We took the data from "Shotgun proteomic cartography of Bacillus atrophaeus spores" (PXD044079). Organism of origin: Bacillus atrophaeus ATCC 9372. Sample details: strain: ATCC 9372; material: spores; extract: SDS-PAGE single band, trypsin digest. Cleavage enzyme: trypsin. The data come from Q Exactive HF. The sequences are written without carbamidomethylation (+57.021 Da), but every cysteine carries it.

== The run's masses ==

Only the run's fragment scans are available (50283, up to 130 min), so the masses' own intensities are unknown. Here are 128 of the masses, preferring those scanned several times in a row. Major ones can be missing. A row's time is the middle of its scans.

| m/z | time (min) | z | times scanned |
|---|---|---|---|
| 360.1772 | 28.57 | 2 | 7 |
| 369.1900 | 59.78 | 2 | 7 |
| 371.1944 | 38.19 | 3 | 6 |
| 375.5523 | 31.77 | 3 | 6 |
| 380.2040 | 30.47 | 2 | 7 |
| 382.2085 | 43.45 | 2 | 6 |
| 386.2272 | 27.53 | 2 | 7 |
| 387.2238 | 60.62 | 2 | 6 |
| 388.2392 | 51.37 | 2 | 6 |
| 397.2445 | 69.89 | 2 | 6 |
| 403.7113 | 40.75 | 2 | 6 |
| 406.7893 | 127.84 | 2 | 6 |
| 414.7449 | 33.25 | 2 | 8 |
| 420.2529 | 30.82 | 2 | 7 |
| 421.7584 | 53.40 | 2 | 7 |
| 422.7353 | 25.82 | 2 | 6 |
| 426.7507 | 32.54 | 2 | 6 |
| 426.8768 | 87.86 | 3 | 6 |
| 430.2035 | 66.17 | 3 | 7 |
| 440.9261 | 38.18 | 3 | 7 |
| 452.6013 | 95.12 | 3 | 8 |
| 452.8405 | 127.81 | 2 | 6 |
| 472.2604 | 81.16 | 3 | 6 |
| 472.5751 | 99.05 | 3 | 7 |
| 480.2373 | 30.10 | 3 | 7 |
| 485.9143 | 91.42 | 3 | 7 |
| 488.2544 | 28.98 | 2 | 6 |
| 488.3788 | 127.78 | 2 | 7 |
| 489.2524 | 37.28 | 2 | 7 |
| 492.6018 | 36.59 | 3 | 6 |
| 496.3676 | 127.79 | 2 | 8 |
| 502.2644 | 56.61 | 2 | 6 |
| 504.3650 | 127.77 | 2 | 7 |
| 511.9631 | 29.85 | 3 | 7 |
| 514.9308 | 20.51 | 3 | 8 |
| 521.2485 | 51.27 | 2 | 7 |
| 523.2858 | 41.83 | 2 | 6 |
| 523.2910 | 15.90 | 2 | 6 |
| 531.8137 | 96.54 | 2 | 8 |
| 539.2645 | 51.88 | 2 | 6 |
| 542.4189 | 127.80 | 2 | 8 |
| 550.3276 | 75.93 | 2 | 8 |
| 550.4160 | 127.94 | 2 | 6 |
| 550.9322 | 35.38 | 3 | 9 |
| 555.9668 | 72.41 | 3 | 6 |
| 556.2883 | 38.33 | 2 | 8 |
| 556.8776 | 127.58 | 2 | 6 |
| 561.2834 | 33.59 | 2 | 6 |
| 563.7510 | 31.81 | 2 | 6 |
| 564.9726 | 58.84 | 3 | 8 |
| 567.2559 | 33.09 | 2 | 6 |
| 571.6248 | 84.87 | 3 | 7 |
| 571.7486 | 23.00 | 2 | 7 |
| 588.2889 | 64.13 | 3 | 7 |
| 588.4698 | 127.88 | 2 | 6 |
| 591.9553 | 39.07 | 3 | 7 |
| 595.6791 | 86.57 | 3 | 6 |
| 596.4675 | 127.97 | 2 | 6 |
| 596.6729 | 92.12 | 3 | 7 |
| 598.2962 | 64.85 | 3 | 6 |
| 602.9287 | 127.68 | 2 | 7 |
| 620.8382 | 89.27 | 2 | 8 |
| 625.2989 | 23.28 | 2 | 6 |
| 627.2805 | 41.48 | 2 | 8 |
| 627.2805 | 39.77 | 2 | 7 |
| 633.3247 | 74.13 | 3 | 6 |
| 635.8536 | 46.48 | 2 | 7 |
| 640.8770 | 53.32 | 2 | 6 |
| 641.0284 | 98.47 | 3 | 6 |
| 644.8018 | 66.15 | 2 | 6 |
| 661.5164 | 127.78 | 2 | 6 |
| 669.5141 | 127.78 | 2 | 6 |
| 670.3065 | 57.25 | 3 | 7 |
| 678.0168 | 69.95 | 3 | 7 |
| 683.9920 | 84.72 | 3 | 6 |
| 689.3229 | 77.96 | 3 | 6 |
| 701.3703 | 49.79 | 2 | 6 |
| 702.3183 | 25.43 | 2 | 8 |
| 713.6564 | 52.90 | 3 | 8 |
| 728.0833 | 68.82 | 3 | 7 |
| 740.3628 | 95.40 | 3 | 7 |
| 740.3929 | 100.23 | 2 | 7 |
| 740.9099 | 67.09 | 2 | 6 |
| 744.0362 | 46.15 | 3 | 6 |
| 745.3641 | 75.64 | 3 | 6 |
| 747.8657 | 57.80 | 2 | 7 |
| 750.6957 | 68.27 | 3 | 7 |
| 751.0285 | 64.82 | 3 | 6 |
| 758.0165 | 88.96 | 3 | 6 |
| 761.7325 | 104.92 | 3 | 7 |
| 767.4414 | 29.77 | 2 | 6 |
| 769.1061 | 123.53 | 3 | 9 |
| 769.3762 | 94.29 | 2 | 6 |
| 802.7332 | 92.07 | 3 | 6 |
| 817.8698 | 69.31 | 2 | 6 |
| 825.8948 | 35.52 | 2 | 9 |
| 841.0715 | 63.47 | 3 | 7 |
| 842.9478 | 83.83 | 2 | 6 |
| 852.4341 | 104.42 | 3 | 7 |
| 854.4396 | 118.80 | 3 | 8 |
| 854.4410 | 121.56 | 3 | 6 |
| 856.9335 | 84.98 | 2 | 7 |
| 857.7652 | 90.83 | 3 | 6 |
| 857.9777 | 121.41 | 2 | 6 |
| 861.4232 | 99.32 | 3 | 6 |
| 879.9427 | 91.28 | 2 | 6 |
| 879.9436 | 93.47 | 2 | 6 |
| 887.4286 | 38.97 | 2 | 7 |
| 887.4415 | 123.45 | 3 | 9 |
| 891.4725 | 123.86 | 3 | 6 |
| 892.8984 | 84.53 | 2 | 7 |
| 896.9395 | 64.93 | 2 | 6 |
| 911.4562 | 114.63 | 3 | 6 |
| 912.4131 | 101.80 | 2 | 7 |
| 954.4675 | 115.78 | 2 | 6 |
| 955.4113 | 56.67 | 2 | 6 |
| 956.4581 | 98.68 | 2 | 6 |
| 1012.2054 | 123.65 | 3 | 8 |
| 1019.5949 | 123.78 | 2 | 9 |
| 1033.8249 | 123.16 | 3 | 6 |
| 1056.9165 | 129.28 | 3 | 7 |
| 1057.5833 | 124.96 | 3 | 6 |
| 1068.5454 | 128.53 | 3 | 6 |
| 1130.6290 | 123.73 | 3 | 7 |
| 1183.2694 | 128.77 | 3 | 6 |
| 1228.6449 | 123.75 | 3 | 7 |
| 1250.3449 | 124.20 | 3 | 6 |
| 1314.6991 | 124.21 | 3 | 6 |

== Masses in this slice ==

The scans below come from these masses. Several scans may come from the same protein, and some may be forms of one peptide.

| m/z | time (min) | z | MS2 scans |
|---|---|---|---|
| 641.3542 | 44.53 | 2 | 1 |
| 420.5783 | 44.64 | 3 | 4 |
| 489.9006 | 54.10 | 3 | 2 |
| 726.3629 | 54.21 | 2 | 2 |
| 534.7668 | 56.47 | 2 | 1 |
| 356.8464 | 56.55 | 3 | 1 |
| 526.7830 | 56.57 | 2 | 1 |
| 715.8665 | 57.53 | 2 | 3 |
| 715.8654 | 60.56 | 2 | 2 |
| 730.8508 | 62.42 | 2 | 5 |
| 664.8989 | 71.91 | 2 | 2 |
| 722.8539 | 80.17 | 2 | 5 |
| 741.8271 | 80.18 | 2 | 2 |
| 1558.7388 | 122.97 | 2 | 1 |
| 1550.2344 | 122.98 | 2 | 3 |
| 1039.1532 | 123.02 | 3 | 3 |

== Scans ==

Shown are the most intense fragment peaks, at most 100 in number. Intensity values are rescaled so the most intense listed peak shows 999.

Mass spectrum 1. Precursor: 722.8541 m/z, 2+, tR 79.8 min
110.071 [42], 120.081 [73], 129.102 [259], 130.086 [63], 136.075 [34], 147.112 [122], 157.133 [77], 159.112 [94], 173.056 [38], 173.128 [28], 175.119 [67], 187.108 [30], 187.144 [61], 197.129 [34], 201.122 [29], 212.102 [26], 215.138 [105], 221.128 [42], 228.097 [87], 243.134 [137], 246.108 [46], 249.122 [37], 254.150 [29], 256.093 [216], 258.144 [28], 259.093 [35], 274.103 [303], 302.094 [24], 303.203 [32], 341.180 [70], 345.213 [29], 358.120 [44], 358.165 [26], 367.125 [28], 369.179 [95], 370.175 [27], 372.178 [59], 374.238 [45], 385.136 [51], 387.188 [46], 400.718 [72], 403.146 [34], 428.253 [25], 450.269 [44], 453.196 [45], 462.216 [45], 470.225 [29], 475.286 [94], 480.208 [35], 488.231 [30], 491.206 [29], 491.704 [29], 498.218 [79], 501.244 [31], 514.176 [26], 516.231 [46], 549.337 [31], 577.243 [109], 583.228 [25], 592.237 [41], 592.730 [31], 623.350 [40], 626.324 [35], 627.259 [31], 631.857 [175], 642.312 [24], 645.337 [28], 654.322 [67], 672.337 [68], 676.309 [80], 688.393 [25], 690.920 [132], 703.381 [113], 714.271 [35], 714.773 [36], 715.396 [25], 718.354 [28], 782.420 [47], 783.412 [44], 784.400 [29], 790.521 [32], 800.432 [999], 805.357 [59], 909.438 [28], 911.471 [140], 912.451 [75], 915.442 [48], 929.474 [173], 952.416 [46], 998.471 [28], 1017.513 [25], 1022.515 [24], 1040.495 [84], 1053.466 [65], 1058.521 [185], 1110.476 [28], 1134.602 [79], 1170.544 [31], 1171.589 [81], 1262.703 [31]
Identified fragments:
147.112	y_1
374.238	y_3
475.286	y_4
703.381	y_6
800.432	y_7
400.718	y_7(2+)
929.474	y_8
1058.521	y_9
1171.589	y_10
173.056	b_2
274.103	b_3
387.188	b_4
516.231	b_5
129.102	y_1-18
130.086	y_1-17
782.420	y_7-18
783.412	y_7-17
911.471	y_8-18
912.451	y_8-17
1040.495	y_9-18
256.093	b_3-18
369.179	b_4-18
498.218	b_5-18
627.259	b_6-18
952.416	b_9-18
1053.466	b_10-18
246.108	a_3
488.231	a_5
187.144	internal-TL-28
197.129	internal-TL-18
215.138	internal-TL
243.134	internal-LE
259.093	internal-EE
372.178	internal-LEE
453.196	internal-EEPP
654.322	internal-PPMTNL
Interpretation: DGTLEEPPMTNLK
Estimated probability: 0.99
Other candidates: none close

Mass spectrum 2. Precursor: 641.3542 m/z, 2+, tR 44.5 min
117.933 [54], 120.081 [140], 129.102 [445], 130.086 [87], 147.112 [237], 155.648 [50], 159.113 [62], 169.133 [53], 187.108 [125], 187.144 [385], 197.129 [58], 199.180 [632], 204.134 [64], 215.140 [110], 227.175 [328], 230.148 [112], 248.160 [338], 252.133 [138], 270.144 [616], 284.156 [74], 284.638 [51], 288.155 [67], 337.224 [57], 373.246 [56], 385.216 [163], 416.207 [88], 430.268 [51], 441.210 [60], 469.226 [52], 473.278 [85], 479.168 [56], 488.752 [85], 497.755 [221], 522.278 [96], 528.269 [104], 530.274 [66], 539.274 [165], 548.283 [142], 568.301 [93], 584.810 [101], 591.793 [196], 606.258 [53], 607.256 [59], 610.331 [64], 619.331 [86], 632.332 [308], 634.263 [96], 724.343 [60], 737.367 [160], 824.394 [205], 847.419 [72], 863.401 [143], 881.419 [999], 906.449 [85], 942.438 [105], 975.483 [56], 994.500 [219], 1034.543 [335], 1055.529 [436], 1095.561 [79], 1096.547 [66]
Identified fragments:
147.112	y_1
248.160	y_2
1055.529	y_9
528.269	y_9(2+)
584.810	y_10(2+)
227.175	b_2
906.449	b_8
1034.543	b_9
568.301	b_10(2+)
129.102	y_1-18
130.086	y_1-17
230.148	y_2-18
199.180	a_2
Interpretation: IILNDDTVKTK + a sodium ion in place of a proton (+21.982 Da) (site open)
Estimated probability: 0.90
Other candidates: none close

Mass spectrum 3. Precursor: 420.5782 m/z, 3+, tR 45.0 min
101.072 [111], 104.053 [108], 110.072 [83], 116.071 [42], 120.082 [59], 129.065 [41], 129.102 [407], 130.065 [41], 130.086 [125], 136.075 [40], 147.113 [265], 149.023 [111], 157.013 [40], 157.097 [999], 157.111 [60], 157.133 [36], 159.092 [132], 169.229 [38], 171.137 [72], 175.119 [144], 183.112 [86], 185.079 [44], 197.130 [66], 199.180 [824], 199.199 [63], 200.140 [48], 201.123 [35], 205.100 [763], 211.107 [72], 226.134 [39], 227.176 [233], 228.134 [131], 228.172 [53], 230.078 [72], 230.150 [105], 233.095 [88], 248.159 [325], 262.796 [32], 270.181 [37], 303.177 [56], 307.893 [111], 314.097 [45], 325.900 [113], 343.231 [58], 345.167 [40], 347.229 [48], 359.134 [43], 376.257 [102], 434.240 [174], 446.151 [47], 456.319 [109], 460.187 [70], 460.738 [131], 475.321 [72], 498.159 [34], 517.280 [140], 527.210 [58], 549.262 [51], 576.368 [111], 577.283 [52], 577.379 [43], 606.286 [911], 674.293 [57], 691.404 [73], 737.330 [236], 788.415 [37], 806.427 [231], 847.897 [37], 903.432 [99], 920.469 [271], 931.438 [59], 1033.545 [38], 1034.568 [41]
Against scan 2, the neutral mass is about 21.98 Da lighter. The peaks in common include that scan's b_2, y_1 and y_2. Moved by the same mass, divided by the ion's charge: that scan's y_9 to 1033.545, y_9(2+) to 517.280.
Identified fragments:
147.113	y_1
248.159	y_2
376.257	y_3
475.321	y_4
576.368	y_5
691.404	y_6
806.427	y_7
920.469	y_8
460.738	y_8(2+)
1033.545	y_9
517.280	y_9(2+)
227.176	b_2
129.102	y_1-18
130.086	y_1-17
230.150	y_2-18
116.071	y_2-17(2+)
788.415	y_7-18
903.432	y_8-17
199.180	a_2
446.151	internal-NDDT
Interpretation: IILNDDTVKTK
Estimated probability: 0.99
Other candidates: none close

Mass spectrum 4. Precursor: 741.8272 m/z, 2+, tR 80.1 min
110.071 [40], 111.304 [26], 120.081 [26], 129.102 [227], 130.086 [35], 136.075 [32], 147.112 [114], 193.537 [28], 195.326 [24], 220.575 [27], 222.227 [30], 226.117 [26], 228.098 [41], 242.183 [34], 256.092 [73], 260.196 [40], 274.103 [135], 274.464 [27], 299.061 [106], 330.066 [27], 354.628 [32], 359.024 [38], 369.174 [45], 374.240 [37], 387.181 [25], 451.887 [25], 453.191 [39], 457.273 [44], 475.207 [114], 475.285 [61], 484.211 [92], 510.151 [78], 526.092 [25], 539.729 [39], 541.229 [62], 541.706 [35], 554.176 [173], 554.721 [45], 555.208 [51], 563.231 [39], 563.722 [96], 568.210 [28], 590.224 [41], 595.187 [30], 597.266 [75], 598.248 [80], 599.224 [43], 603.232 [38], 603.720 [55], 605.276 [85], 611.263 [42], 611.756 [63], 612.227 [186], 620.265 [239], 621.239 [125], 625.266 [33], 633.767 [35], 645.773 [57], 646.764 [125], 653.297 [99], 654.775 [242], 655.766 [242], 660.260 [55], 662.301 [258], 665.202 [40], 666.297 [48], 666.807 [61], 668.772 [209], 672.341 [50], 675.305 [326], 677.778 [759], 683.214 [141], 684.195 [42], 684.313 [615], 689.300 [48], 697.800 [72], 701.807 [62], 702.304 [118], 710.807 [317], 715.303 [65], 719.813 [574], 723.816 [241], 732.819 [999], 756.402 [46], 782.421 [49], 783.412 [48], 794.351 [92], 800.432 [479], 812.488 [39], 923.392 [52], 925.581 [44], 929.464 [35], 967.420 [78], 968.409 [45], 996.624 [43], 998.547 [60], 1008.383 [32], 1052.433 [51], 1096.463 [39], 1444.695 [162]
Against scan 1, this peptide measures about 37.95 Da heavier. Shared peaks include scan 1's b_3, b_4, y_1, y_3, y_4, y_7 and y_8. Moved by the same mass: scan 1's b_5 to 554.176, y_9 to 1096.463.
Identified fragments:
147.112	y_1
260.196	y_2
374.240	y_3
475.285	y_4
800.432	y_7
929.464	y_8
1096.463	y_9
605.276	y_10(2+)
684.313	y_12(2+)
274.103	b_3
387.181	b_4
554.176	b_5
683.214	b_6
129.102	y_1-18
130.086	y_1-17
457.273	y_4-18
782.421	y_7-18
783.412	y_7-17
539.729	y_9-18(2+)
675.305	y_12-18(2+)
256.092	b_3-18
369.174	b_4-18
665.202	b_6-18
732.819	p-18(2+)
Interpretation: DGTLEEPPMTNLK with a calcium ion in place of two protons (+37.947 Da) (unlocalised)
Estimated probability: 0.90
Other candidates: none close

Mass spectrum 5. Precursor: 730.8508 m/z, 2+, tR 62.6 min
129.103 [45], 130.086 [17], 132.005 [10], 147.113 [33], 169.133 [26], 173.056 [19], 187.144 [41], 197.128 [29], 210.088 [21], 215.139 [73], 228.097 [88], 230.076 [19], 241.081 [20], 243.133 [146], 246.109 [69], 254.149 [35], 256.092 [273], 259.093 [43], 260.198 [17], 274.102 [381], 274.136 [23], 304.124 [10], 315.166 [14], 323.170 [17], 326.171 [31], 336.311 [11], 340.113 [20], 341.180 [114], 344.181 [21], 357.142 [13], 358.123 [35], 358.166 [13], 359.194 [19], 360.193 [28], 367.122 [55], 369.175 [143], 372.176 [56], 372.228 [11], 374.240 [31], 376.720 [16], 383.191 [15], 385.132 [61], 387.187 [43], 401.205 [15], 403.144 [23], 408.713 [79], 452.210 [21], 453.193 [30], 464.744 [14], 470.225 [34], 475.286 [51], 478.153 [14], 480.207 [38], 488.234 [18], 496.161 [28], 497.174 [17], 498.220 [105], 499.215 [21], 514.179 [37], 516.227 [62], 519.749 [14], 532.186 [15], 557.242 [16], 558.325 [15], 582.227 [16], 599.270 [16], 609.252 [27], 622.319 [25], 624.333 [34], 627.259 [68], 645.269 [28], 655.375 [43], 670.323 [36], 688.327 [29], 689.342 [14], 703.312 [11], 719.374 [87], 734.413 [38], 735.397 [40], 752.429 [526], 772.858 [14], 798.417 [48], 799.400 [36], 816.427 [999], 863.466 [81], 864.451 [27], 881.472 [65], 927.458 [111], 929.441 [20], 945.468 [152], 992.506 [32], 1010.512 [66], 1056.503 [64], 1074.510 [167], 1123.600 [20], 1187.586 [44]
Relative to scan 1, the neutral mass is about 15.99 Da heavier. The peaks in common include scan 1's b_2, b_3, b_4, b_5, y_1, y_3 and y_4. Moved by the same mass, divided by the ion's charge: that scan's y_6 to 719.374, y_7 to 816.427, y_7(2+) to 408.713, y_8 to 945.468, y_9 to 1074.510.
Identified fragments:
147.113	y_1
260.198	y_2
374.240	y_3
475.286	y_4
622.319	y_5
719.374	y_6
360.193	y_6(2+)
816.427	y_7
408.713	y_7(2+)
945.468	y_8
1074.510	y_9
1187.586	y_10
173.056	b_2
274.102	b_3
387.187	b_4
516.227	b_5
645.269	b_6
129.103	y_1-18
130.086	y_1-17
558.325	y_5-64
655.375	y_6-64
752.429	y_7-64
798.417	y_7-18
799.400	y_7-17
376.720	y_7-64(2+)
881.472	y_8-64
927.458	y_8-18
1010.512	y_9-64
1056.503	y_9-18
1123.600	y_10-64
256.092	b_3-18
369.175	b_4-18
498.220	b_5-18
627.259	b_6-18
246.109	a_3
359.194	a_4
488.234	a_5
187.144	internal-TL-28
197.128	internal-TL-18
215.139	internal-TL
241.081	internal-EE-18
243.133	internal-LE
259.093	internal-EE
326.171	internal-TLE-18
344.181	internal-TLE
372.176	internal-LEE
401.205	internal-GTLE
453.193	internal-EEPP
670.323	internal-PPM(ox)TNL
Interpretation: DGTLEEPPM(ox)TNLK
Estimated probability: 0.99
Other candidates: none close

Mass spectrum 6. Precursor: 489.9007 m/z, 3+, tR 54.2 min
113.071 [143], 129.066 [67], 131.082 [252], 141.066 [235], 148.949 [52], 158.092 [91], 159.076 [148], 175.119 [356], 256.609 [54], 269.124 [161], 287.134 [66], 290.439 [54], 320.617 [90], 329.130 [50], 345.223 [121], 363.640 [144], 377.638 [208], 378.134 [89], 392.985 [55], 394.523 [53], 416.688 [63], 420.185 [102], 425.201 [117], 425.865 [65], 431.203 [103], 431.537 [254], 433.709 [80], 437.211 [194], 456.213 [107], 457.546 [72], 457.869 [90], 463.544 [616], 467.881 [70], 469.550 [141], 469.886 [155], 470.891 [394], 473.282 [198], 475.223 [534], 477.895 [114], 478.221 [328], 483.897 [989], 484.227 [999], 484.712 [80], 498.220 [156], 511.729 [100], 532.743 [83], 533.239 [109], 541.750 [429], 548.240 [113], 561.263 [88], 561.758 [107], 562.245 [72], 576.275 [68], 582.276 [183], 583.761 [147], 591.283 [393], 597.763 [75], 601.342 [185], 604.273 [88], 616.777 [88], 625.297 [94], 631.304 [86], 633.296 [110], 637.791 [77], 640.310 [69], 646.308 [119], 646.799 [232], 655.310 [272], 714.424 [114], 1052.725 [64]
Identified fragments:
175.119	y_1
345.223	y_3
473.282	y_4
601.342	y_5
714.424	y_6
541.750	y_9(2+)
591.283	y_10(2+)
394.523	y_10(3+)
655.310	y_11(2+)
437.211	y_11(3+)
470.891	y_12(3+)
159.076	b_2
287.134	b_3
158.092	y_1-17
532.743	y_9-18(2+)
533.239	y_9-17(2+)
582.276	y_10-18(2+)
646.308	y_11-18(2+)
646.799	y_11-17(2+)
141.066	b_2-18
269.124	b_3-18
456.213	b_5-17
131.082	a_2
483.897	p-18(3+)
484.227	p-17(3+)
Interpretation: GTQVSENLQQAVR + a calcium ion in place of two protons (+37.947 Da) (site open)
Estimated probability: 0.90
Other candidates: none close

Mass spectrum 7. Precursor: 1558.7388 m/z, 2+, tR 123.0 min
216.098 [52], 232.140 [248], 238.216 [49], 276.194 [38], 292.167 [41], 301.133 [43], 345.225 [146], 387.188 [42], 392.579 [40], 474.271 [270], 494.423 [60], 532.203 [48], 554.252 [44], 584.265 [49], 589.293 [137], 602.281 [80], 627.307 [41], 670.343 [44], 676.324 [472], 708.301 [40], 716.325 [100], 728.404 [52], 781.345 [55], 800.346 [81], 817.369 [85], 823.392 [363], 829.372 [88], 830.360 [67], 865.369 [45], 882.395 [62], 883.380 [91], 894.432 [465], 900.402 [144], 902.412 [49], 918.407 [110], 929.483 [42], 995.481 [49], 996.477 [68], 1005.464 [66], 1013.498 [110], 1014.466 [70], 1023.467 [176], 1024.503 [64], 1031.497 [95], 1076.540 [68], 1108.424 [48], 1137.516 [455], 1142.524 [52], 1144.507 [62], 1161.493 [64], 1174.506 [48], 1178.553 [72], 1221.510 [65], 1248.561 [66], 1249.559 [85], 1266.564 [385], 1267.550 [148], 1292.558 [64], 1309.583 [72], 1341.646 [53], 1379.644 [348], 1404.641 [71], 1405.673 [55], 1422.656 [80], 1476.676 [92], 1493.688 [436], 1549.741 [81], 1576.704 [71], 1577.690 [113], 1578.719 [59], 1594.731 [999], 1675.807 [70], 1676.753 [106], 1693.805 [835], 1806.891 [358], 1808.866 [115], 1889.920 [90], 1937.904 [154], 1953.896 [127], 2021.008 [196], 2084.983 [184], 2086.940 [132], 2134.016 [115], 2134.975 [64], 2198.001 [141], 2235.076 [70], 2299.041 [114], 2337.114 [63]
Identified fragments:
232.140	y_2
345.225	y_3
474.271	y_4
589.293	y_5
676.324	y_6
823.392	y_7
894.432	y_8
1023.467	y_9
1137.516	y_10
1266.564	y_11
1379.644	y_12
1493.688	y_13
1594.731	y_14
1693.805	y_15
1806.891	y_16
1937.904	y_17
2084.983	y_18
387.188	b_4
602.281	b_6
716.325	b_7
817.369	b_8
918.407	b_9
1031.497	b_10
1178.553	b_11
1309.583	b_12
1422.656	b_13
1005.464	y_9-18
1248.561	y_11-18
1476.676	y_13-17
1576.704	y_14-18
1577.690	y_14-17
1675.807	y_15-18
1676.753	y_15-17
584.265	b_6-18
800.346	b_8-17
900.402	b_9-18
1013.498	b_10-18
1014.466	b_10-17
1161.493	b_11-17
1292.558	b_12-17
1404.641	b_13-18
1549.741	p-17(2+)
216.098	internal-SQ
1249.559	y_11-18 13C
Interpretation: AISDSQNTTLM(ox)MIVTNLENEAFSDELGR with an M+1 precursor
Estimated probability: 0.85
Other candidates: AISDSQNTTLMM(ox)IVTNLENEAFSDELGR with an M+1 precursor - 0.15

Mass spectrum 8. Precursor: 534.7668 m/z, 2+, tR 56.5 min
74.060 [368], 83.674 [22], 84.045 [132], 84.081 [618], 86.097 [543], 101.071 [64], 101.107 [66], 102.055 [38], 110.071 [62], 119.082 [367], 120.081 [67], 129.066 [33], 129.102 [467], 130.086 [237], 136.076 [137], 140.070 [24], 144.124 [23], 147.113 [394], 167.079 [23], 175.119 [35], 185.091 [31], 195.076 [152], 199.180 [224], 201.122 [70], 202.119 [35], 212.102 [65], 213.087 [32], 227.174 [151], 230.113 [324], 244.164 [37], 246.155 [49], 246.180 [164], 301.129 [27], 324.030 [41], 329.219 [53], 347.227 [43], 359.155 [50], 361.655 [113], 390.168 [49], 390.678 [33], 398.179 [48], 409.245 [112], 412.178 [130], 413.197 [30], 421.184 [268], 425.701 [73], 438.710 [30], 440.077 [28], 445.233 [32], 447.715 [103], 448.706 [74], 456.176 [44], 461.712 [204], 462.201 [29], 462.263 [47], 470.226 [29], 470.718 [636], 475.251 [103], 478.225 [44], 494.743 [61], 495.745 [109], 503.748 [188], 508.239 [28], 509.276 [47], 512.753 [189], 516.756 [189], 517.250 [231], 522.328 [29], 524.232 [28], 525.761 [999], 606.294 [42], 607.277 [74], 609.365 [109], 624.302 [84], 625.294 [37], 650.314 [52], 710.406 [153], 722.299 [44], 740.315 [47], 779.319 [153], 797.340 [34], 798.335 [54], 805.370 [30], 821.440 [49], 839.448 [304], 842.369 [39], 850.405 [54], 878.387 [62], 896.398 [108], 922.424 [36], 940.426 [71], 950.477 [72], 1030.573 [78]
Against scan 3, the neutral mass is about 191.19 Da lighter. Recurring here: scan 3's b_2 and y_1. Moved by the same mass: scan 3's y_9 to 842.369 (y_7 here).
Identified fragments:
147.113	y_1
246.180	y_2
347.227	y_3
462.263	y_4
842.369	y_7
478.225	y_8(2+)
227.174	b_2
607.277	b_5
722.299	b_6
922.424	b_8
129.102	y_1-18
130.086	y_1-17
329.219	y_3-18
445.233	y_4-17
199.180	a_2
525.761	p-18(2+)
74.060	imm T
84.081	imm K-17
86.097	imm L/I
101.107	imm K
Interpretation: IILNDDTVK + a calcium ion in place of two protons (+37.947 Da) (site open)
Estimated probability: 0.70
Other candidates: none close

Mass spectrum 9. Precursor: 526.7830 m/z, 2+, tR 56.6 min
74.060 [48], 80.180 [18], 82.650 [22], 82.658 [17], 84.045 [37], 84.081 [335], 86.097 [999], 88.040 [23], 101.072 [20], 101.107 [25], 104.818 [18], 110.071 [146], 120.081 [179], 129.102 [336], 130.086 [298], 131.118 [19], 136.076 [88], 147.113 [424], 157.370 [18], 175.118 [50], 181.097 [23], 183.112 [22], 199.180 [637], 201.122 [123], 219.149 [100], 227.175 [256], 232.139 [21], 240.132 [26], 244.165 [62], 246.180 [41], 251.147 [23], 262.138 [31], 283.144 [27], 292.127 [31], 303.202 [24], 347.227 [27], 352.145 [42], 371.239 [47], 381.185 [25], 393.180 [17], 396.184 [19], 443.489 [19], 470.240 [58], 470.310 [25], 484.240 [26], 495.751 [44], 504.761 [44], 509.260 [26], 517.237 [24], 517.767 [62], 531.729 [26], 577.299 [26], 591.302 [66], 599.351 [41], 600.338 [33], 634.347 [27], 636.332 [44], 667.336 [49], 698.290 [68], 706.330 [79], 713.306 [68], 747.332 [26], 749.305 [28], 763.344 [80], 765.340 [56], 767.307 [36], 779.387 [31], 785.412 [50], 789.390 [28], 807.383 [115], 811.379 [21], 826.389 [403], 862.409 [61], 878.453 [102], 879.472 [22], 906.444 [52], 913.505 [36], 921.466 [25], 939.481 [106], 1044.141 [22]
Against scan 2, the neutral mass is about 229.14 Da lighter. Shared peaks include that scan's b_2, b_8 and y_1. Moved by the same mass, divided by the ion's charge: that scan's y_9 to 826.389 (y_7 here), y_10(2+) to 470.240 (y_8(2+) here).
Identified fragments:
147.113	y_1
246.180	y_2
347.227	y_3
484.240	y_4
713.306	y_6
826.389	y_7
939.481	y_8
470.240	y_8(2+)
227.175	b_2
706.330	b_6
807.383	b_7
906.444	b_8
129.102	y_1-18
130.086	y_1-17
921.466	y_8-18
199.180	a_2
779.387	a_7
878.453	a_8
183.112	internal-TV-18
201.122	internal-TV
74.060	imm T
84.081	imm K-17
86.097	imm L/I
88.040	imm D
101.107	imm K
Interpretation: IILNDDTVK with a sodium ion in place of a proton (+21.982 Da); the site is not settled
Estimated probability: 0.90
Other candidates: none close

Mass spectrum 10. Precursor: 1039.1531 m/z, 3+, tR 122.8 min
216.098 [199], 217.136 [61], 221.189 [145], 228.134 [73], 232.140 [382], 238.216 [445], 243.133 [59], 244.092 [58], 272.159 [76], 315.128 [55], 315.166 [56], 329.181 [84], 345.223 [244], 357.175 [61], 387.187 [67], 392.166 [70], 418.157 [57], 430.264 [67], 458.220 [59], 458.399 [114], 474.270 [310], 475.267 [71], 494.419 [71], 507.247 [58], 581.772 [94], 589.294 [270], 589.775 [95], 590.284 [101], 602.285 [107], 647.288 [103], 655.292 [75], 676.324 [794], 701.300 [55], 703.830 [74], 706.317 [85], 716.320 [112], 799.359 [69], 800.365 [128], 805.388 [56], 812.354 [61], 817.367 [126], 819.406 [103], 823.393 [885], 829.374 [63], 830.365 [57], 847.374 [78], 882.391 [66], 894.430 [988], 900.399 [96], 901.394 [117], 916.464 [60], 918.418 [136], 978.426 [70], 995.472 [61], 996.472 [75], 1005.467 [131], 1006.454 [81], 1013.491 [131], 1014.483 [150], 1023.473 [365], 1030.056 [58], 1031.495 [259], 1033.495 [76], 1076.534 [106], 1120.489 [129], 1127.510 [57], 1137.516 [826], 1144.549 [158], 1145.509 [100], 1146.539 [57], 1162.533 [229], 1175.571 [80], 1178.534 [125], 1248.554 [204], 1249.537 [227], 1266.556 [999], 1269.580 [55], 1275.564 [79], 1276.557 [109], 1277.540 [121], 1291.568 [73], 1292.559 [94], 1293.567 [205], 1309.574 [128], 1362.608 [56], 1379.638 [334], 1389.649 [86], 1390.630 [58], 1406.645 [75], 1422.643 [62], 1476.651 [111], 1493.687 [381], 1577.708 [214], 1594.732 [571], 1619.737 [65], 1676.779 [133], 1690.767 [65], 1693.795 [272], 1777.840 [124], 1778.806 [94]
Identified fragments:
232.140	y_2
345.223	y_3
474.270	y_4
589.294	y_5
676.324	y_6
823.393	y_7
894.430	y_8
1023.473	y_9
1137.516	y_10
1266.556	y_11
1379.638	y_12
1493.687	y_13
1594.732	y_14
1693.795	y_15
272.159	b_3
387.187	b_4
716.320	b_7
817.367	b_8
918.418	b_9
1031.495	b_10
1162.533	b_11
1309.574	b_12
805.388	y_7-18
1005.467	y_9-18
1006.454	y_9-17
1120.489	y_10-17
1248.554	y_11-18
1249.537	y_11-17
1362.608	y_12-17
1476.651	y_13-17
1577.708	y_14-17
1676.779	y_15-17
799.359	b_8-18
900.399	b_9-18
901.394	b_9-17
1013.491	b_10-18
1145.509	b_11-17
1291.568	b_12-18
1292.559	b_12-17
216.098	internal-SQ
228.134	internal-NL
243.133	internal-LE
244.092	internal-EN
315.128	internal-NEA
315.166	internal-VTN
329.181	internal-TNL
357.175	internal-NLE
392.166	internal-LMM(ox)
418.157	internal-SDSQ
458.220	internal-TNLE
Interpretation: AISDSQNTTLMM(ox)IVTNLENEAFSDELGR
Estimated probability: 0.75
Other candidates: AISDSQNTTLM(ox)MIVTNLENEAFSDELGR - 0.25

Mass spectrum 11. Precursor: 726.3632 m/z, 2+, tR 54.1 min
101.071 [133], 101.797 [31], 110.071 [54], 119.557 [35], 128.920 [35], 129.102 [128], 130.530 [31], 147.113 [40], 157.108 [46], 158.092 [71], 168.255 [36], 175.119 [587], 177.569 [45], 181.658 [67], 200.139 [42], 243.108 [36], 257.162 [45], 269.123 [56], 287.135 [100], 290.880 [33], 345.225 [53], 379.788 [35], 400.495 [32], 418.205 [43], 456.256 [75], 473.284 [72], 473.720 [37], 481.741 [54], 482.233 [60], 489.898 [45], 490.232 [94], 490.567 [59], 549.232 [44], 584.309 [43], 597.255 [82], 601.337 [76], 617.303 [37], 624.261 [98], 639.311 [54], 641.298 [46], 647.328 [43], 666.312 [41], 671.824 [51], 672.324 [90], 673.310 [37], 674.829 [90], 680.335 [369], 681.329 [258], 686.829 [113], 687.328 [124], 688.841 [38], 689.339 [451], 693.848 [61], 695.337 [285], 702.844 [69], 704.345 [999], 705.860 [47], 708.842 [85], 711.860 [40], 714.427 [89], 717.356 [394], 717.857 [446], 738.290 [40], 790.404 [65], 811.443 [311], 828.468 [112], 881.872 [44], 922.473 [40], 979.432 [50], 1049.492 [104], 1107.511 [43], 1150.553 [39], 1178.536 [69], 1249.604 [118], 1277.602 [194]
Compared with scan 6, the neutral mass is about 15.97 Da lighter. The peaks in common include scan 6's b_3, y_1, y_3, y_4, y_5 and y_6. Moved by the same mass, divided by the ion's charge: that scan's y_11(2+) to 647.328.
Identified fragments:
175.119	y_1
345.225	y_3
473.284	y_4
601.337	y_5
714.427	y_6
828.468	y_7
647.328	y_11(2+)
287.135	b_3
624.261	b_6
738.290	b_7
979.432	b_9
1107.511	b_10
1178.536	b_11
1277.602	b_12
157.108	y_1-18
158.092	y_1-17
257.162	y_2-17
456.256	y_4-17
584.309	y_5-17
811.443	y_7-17
481.741	y_8-17(2+)
1049.492	y_9-17
688.841	y_12-18(2+)
689.339	y_12-17(2+)
269.123	b_3-18
717.356	p-18(2+)
717.857	p-17(2+)
101.071	imm Q
Interpretation: GTQVSENLQQAVR with a sodium ion in place of a proton (+21.982 Da) (unlocalised)
Estimated probability: 0.90
Other candidates: none close

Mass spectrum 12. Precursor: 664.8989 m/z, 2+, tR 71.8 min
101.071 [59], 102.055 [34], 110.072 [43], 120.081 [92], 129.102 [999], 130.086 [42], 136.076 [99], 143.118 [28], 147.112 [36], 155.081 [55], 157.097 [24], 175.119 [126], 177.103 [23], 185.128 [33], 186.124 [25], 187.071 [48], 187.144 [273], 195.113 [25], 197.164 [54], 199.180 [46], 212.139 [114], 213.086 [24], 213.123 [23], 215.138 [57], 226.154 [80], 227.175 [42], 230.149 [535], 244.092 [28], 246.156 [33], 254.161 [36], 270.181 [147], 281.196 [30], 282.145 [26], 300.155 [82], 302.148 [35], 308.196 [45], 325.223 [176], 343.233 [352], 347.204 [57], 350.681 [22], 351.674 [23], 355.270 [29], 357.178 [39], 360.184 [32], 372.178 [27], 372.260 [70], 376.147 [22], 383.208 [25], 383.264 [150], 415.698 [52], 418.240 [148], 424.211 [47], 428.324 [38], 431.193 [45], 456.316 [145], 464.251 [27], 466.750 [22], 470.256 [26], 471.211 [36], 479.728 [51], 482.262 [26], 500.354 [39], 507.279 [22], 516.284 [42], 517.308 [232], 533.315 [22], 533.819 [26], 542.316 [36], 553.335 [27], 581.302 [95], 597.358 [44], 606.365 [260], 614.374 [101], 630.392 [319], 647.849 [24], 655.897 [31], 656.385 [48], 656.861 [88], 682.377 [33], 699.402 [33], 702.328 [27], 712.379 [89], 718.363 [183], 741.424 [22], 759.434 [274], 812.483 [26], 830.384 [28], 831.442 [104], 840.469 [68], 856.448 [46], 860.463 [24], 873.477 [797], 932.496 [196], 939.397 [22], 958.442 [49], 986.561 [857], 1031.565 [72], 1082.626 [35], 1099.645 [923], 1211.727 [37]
Identified fragments:
175.119	y_1
246.156	y_2
347.204	y_3
418.240	y_4
517.308	y_5
630.392	y_6
759.434	y_7
873.477	y_8
986.561	y_9
1099.645	y_10
614.374	y_11(2+)
230.149	b_2
343.233	b_3
456.316	b_4
699.402	b_6
812.483	b_7
741.424	y_7-18
856.448	y_8-17
1082.626	y_10-17
212.139	b_2-18
213.123	b_2-17
325.223	b_3-18
553.335	b_5-17
682.377	b_6-17
533.315	b_10-18(2+)
428.324	a_4
655.897	p-18(2+)
656.385	p-17(2+)
199.180	internal-LL-28
227.175	internal-LL
244.092	internal-NE
355.270	internal-KLL
357.178	internal-LNE
470.256	internal-LLNE
102.055	imm E
533.819	b_10-18(2+) 13C
Interpretation: TKLLNEIVATAR
Estimated probability: 0.99
Other candidates: none close

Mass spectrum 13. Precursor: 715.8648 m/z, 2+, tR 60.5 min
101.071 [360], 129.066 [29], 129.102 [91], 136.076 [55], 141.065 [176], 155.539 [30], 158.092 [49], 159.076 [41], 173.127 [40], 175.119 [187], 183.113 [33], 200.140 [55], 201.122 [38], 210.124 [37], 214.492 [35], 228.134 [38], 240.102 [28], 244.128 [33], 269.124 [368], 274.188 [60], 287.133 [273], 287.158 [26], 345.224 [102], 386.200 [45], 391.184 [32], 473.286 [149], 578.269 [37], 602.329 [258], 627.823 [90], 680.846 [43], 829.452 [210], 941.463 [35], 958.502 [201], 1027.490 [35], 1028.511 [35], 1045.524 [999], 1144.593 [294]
Against scan 11, the neutral mass is about 21.00 Da lighter. The peaks in common include scan 11's b_3, y_1, y_3 and y_4.
Identified fragments:
175.119	y_1
274.188	y_2
345.224	y_3
473.286	y_4
602.329	y_5
829.452	y_7
958.502	y_8
1045.524	y_9
1144.593	y_10
159.076	b_2
287.133	b_3
386.200	b_4
158.092	y_1-17
941.463	y_8-17
1028.511	y_9-17
627.823	y_11-18(2+)
141.065	b_2-18
269.124	b_3-18
200.140	internal-QV-28
228.134	internal-QV
101.071	imm Q
Interpretation: GTQVSENLQ(deam)QAVR
Estimated probability: 0.95
Other candidates: none close

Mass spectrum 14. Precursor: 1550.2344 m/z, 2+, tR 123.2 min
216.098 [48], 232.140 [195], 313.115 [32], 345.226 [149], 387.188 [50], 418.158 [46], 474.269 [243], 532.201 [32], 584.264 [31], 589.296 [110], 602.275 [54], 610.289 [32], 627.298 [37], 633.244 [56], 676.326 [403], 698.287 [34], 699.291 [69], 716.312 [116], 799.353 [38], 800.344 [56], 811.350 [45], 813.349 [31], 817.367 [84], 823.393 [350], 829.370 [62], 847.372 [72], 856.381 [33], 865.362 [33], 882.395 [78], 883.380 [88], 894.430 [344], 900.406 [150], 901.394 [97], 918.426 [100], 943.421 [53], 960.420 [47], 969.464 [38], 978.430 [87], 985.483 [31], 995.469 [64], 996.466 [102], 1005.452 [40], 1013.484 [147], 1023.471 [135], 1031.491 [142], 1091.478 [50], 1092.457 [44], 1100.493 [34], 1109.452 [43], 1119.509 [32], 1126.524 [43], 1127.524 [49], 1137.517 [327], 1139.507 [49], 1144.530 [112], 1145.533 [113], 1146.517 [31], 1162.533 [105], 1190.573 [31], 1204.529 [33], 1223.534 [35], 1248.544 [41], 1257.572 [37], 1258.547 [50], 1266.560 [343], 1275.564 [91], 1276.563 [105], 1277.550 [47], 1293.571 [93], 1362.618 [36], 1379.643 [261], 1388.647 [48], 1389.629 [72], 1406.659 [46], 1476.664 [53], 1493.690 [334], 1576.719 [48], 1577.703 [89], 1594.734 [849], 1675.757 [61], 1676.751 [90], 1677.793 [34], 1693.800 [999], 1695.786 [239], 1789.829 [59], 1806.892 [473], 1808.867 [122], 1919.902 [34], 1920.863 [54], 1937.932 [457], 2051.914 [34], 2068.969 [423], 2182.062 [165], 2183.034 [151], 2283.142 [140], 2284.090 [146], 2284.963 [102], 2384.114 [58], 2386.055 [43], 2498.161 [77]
Identified fragments:
232.140	y_2
345.226	y_3
474.269	y_4
589.296	y_5
676.326	y_6
823.393	y_7
894.430	y_8
1023.471	y_9
1137.517	y_10
1266.560	y_11
1379.643	y_12
1493.690	y_13
1594.734	y_14
1693.800	y_15
1806.892	y_16
1937.932	y_17
969.464	y_17(2+)
2068.969	y_18
2182.062	y_19
2283.142	y_20
2384.114	y_21
2498.161	y_22
387.188	b_4
602.275	b_6
716.312	b_7
817.367	b_8
918.426	b_9
1031.491	b_10
1162.533	b_11
1293.571	b_12
1406.659	b_13
1005.452	y_9-18
1119.509	y_10-18
1248.544	y_11-18
1362.618	y_12-17
1476.664	y_13-17
1576.719	y_14-18
1577.703	y_14-17
1676.751	y_15-17
1789.829	y_16-17
1919.902	y_17-18
1920.863	y_17-17
2051.914	y_18-17
584.264	b_6-18
699.291	b_7-17
799.353	b_8-18
800.344	b_8-17
900.406	b_9-18
901.394	b_9-17
1013.484	b_10-18
1144.530	b_11-18
1145.533	b_11-17
1275.564	b_12-18
1276.563	b_12-17
1388.647	b_13-18
1389.629	b_13-17
216.098	internal-SQ
418.158	internal-SDSQ
Interpretation: AISDSQNTTLMMIVTNLENEAFSDELGR
Estimated probability: 0.99
Other candidates: none close

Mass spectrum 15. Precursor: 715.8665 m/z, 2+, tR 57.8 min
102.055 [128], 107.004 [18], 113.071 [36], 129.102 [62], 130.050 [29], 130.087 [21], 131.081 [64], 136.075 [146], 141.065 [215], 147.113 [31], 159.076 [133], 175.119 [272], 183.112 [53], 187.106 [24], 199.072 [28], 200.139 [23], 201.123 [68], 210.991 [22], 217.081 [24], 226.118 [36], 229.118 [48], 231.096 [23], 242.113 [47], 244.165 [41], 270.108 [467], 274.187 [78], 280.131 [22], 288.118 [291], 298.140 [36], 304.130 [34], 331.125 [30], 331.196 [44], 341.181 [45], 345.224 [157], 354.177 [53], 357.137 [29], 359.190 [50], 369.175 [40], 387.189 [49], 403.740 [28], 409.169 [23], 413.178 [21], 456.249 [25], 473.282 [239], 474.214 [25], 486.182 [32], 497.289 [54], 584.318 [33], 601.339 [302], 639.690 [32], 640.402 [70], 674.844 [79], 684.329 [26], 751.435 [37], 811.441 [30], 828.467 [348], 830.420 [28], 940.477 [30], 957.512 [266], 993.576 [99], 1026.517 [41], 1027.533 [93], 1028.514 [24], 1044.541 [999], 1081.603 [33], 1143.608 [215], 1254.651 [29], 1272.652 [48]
Same precursor as scan 13, but 3 min earlier. A modification may sit on another residue here, which would move the fragments between the two sites. Shared peaks include scan 13's b_2, y_1, y_2, y_3 and y_4.
Identified fragments:
175.119	y_1
274.187	y_2
345.224	y_3
473.282	y_4
601.339	y_5
828.467	y_7
957.512	y_8
1044.541	y_9
1143.608	y_10
1272.652	y_11
159.076	b_2
288.118	b_3
387.189	b_4
474.214	b_5
584.318	y_5-17
811.441	y_7-17
940.477	y_8-17
1254.651	y_11-18
141.065	b_2-18
270.108	b_3-18
369.175	b_4-18
131.081	a_2
359.190	a_4
187.106	internal-VS
199.072	internal-SE-18
201.123	internal-Q(deam)V-28
217.081	internal-SE
229.118	internal-Q(deam)V
231.096	internal-TQ(deam)
331.125	internal-SEN
102.055	imm E
Interpretation: GTQ(deam)VSENLQQAVR
Estimated probability: 0.99
Other candidates: none close

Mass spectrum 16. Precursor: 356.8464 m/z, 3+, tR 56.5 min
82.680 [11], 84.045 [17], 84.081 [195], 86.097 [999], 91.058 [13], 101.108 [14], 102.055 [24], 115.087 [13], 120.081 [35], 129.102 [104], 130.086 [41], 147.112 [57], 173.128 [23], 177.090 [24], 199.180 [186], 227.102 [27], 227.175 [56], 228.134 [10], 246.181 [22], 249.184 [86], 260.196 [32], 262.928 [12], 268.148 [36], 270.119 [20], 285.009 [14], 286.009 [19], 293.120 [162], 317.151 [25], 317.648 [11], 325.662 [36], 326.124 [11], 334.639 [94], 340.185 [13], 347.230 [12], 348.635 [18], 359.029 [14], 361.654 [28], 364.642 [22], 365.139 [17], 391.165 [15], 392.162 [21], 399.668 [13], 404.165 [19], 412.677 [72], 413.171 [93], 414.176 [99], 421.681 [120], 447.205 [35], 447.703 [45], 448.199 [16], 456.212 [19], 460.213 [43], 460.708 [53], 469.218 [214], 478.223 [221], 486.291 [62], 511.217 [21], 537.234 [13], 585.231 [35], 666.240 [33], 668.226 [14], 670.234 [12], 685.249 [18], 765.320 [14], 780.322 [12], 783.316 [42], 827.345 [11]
Compared with scan 9, this peptide measures about 15.97 Da heavier. The peaks in common include that scan's b_2, y_1, y_2 and y_3. Moved by the same mass, divided by the ion's charge: scan 9's y_8(2+) to 478.223.
Identified fragments:
147.112	y_1
246.181	y_2
347.230	y_3
365.139	y_6(2+)
421.681	y_7(2+)
478.223	y_8(2+)
227.175	b_2
129.102	y_1-18
130.086	y_1-17
412.677	y_7-18(2+)
413.171	y_7-17(2+)
469.218	y_8-18(2+)
199.180	a_2
228.134	internal-LN
84.081	imm K-17
86.097	imm L/I
101.108	imm K
Interpretation: IILNDDTVK, carrying a calcium ion in place of two protons (+37.947 Da) at an undetermined site
Estimated probability: 0.90
Other candidates: none close

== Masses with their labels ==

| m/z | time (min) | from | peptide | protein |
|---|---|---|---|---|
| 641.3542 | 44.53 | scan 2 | IILNDDTVKTK + a sodium ion in place of a proton (+21.982 Da) (site open) | Spore peptidoglycan hydrolase (A0ABN3ZFU9) |
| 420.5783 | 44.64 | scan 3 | IILNDDTVKTK | Spore peptidoglycan hydrolase (A0ABN3ZFU9) |
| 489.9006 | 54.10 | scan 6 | GTQVSENLQQAVR plus a calcium ion in place of two protons (+37.947 Da), site not determined | Spore peptidoglycan hydrolase (A0ABN3ZFU9) |
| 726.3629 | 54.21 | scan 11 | GTQVSENLQQAVR + a sodium ion in place of a proton (+21.982 Da) (site open) | Spore peptidoglycan hydrolase (A0ABN3ZFU9) |
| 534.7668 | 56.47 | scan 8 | IILNDDTVK with a calcium ion in place of two protons (+37.947 Da) (unlocalised) (uncertain) | Spore peptidoglycan hydrolase (A0ABN3ZFU9), if the peptide is right |
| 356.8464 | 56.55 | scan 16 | IILNDDTVK and a calcium ion in place of two protons (+37.947 Da), position not fixed by the fragments | Spore peptidoglycan hydrolase (A0ABN3ZFU9) |
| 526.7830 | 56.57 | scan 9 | IILNDDTVK + a sodium ion in place of a proton (+21.982 Da) (site open) | Spore peptidoglycan hydrolase (A0ABN3ZFU9) |
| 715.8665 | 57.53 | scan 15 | GTQ(deam)VSENLQQAVR | Spore peptidoglycan hydrolase (A0ABN3ZFU9) |
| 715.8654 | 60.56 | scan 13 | GTQVSENLQ(deam)QAVR | Spore peptidoglycan hydrolase (A0ABN3ZFU9) |
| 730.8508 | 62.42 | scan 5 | DGTLEEPPM(ox)TNLK | Spore peptidoglycan hydrolase (A0ABN3ZFU9) |
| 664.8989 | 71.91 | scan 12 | TKLLNEIVATAR | Spore peptidoglycan hydrolase (A0ABN3ZFU9) |
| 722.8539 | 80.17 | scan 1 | DGTLEEPPMTNLK | Spore peptidoglycan hydrolase (A0ABN3ZFU9) |
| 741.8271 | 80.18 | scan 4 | DGTLEEPPMTNLK and a calcium ion in place of two protons (+37.947 Da), position not fixed by the fragments | Spore peptidoglycan hydrolase (A0ABN3ZFU9) |
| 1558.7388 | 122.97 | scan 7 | AISDSQNTTLM(ox)MIVTNLENEAFSDELGR with an M+1 precursor (site uncertain) | Spore peptidoglycan hydrolase (A0ABN3ZFU9) |
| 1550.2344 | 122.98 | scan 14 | AISDSQNTTLMMIVTNLENEAFSDELGR | Spore peptidoglycan hydrolase (A0ABN3ZFU9) |
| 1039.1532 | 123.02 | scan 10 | AISDSQNTTLMM(ox)IVTNLENEAFSDELGR (site uncertain) | Spore peptidoglycan hydrolase (A0ABN3ZFU9) |

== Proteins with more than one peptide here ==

- Scans 1, 2, 3, 4, 5, 6, 7, 9, 10, 11, 12, 13, 14, 15 and 16: 6 peptides of Spore peptidoglycan hydrolase (BATR1942_18690, A0ABN3ZFU9). These scans cover residues 108-120 and 139-200 of its 426 residues. Scan 8 may belong here too.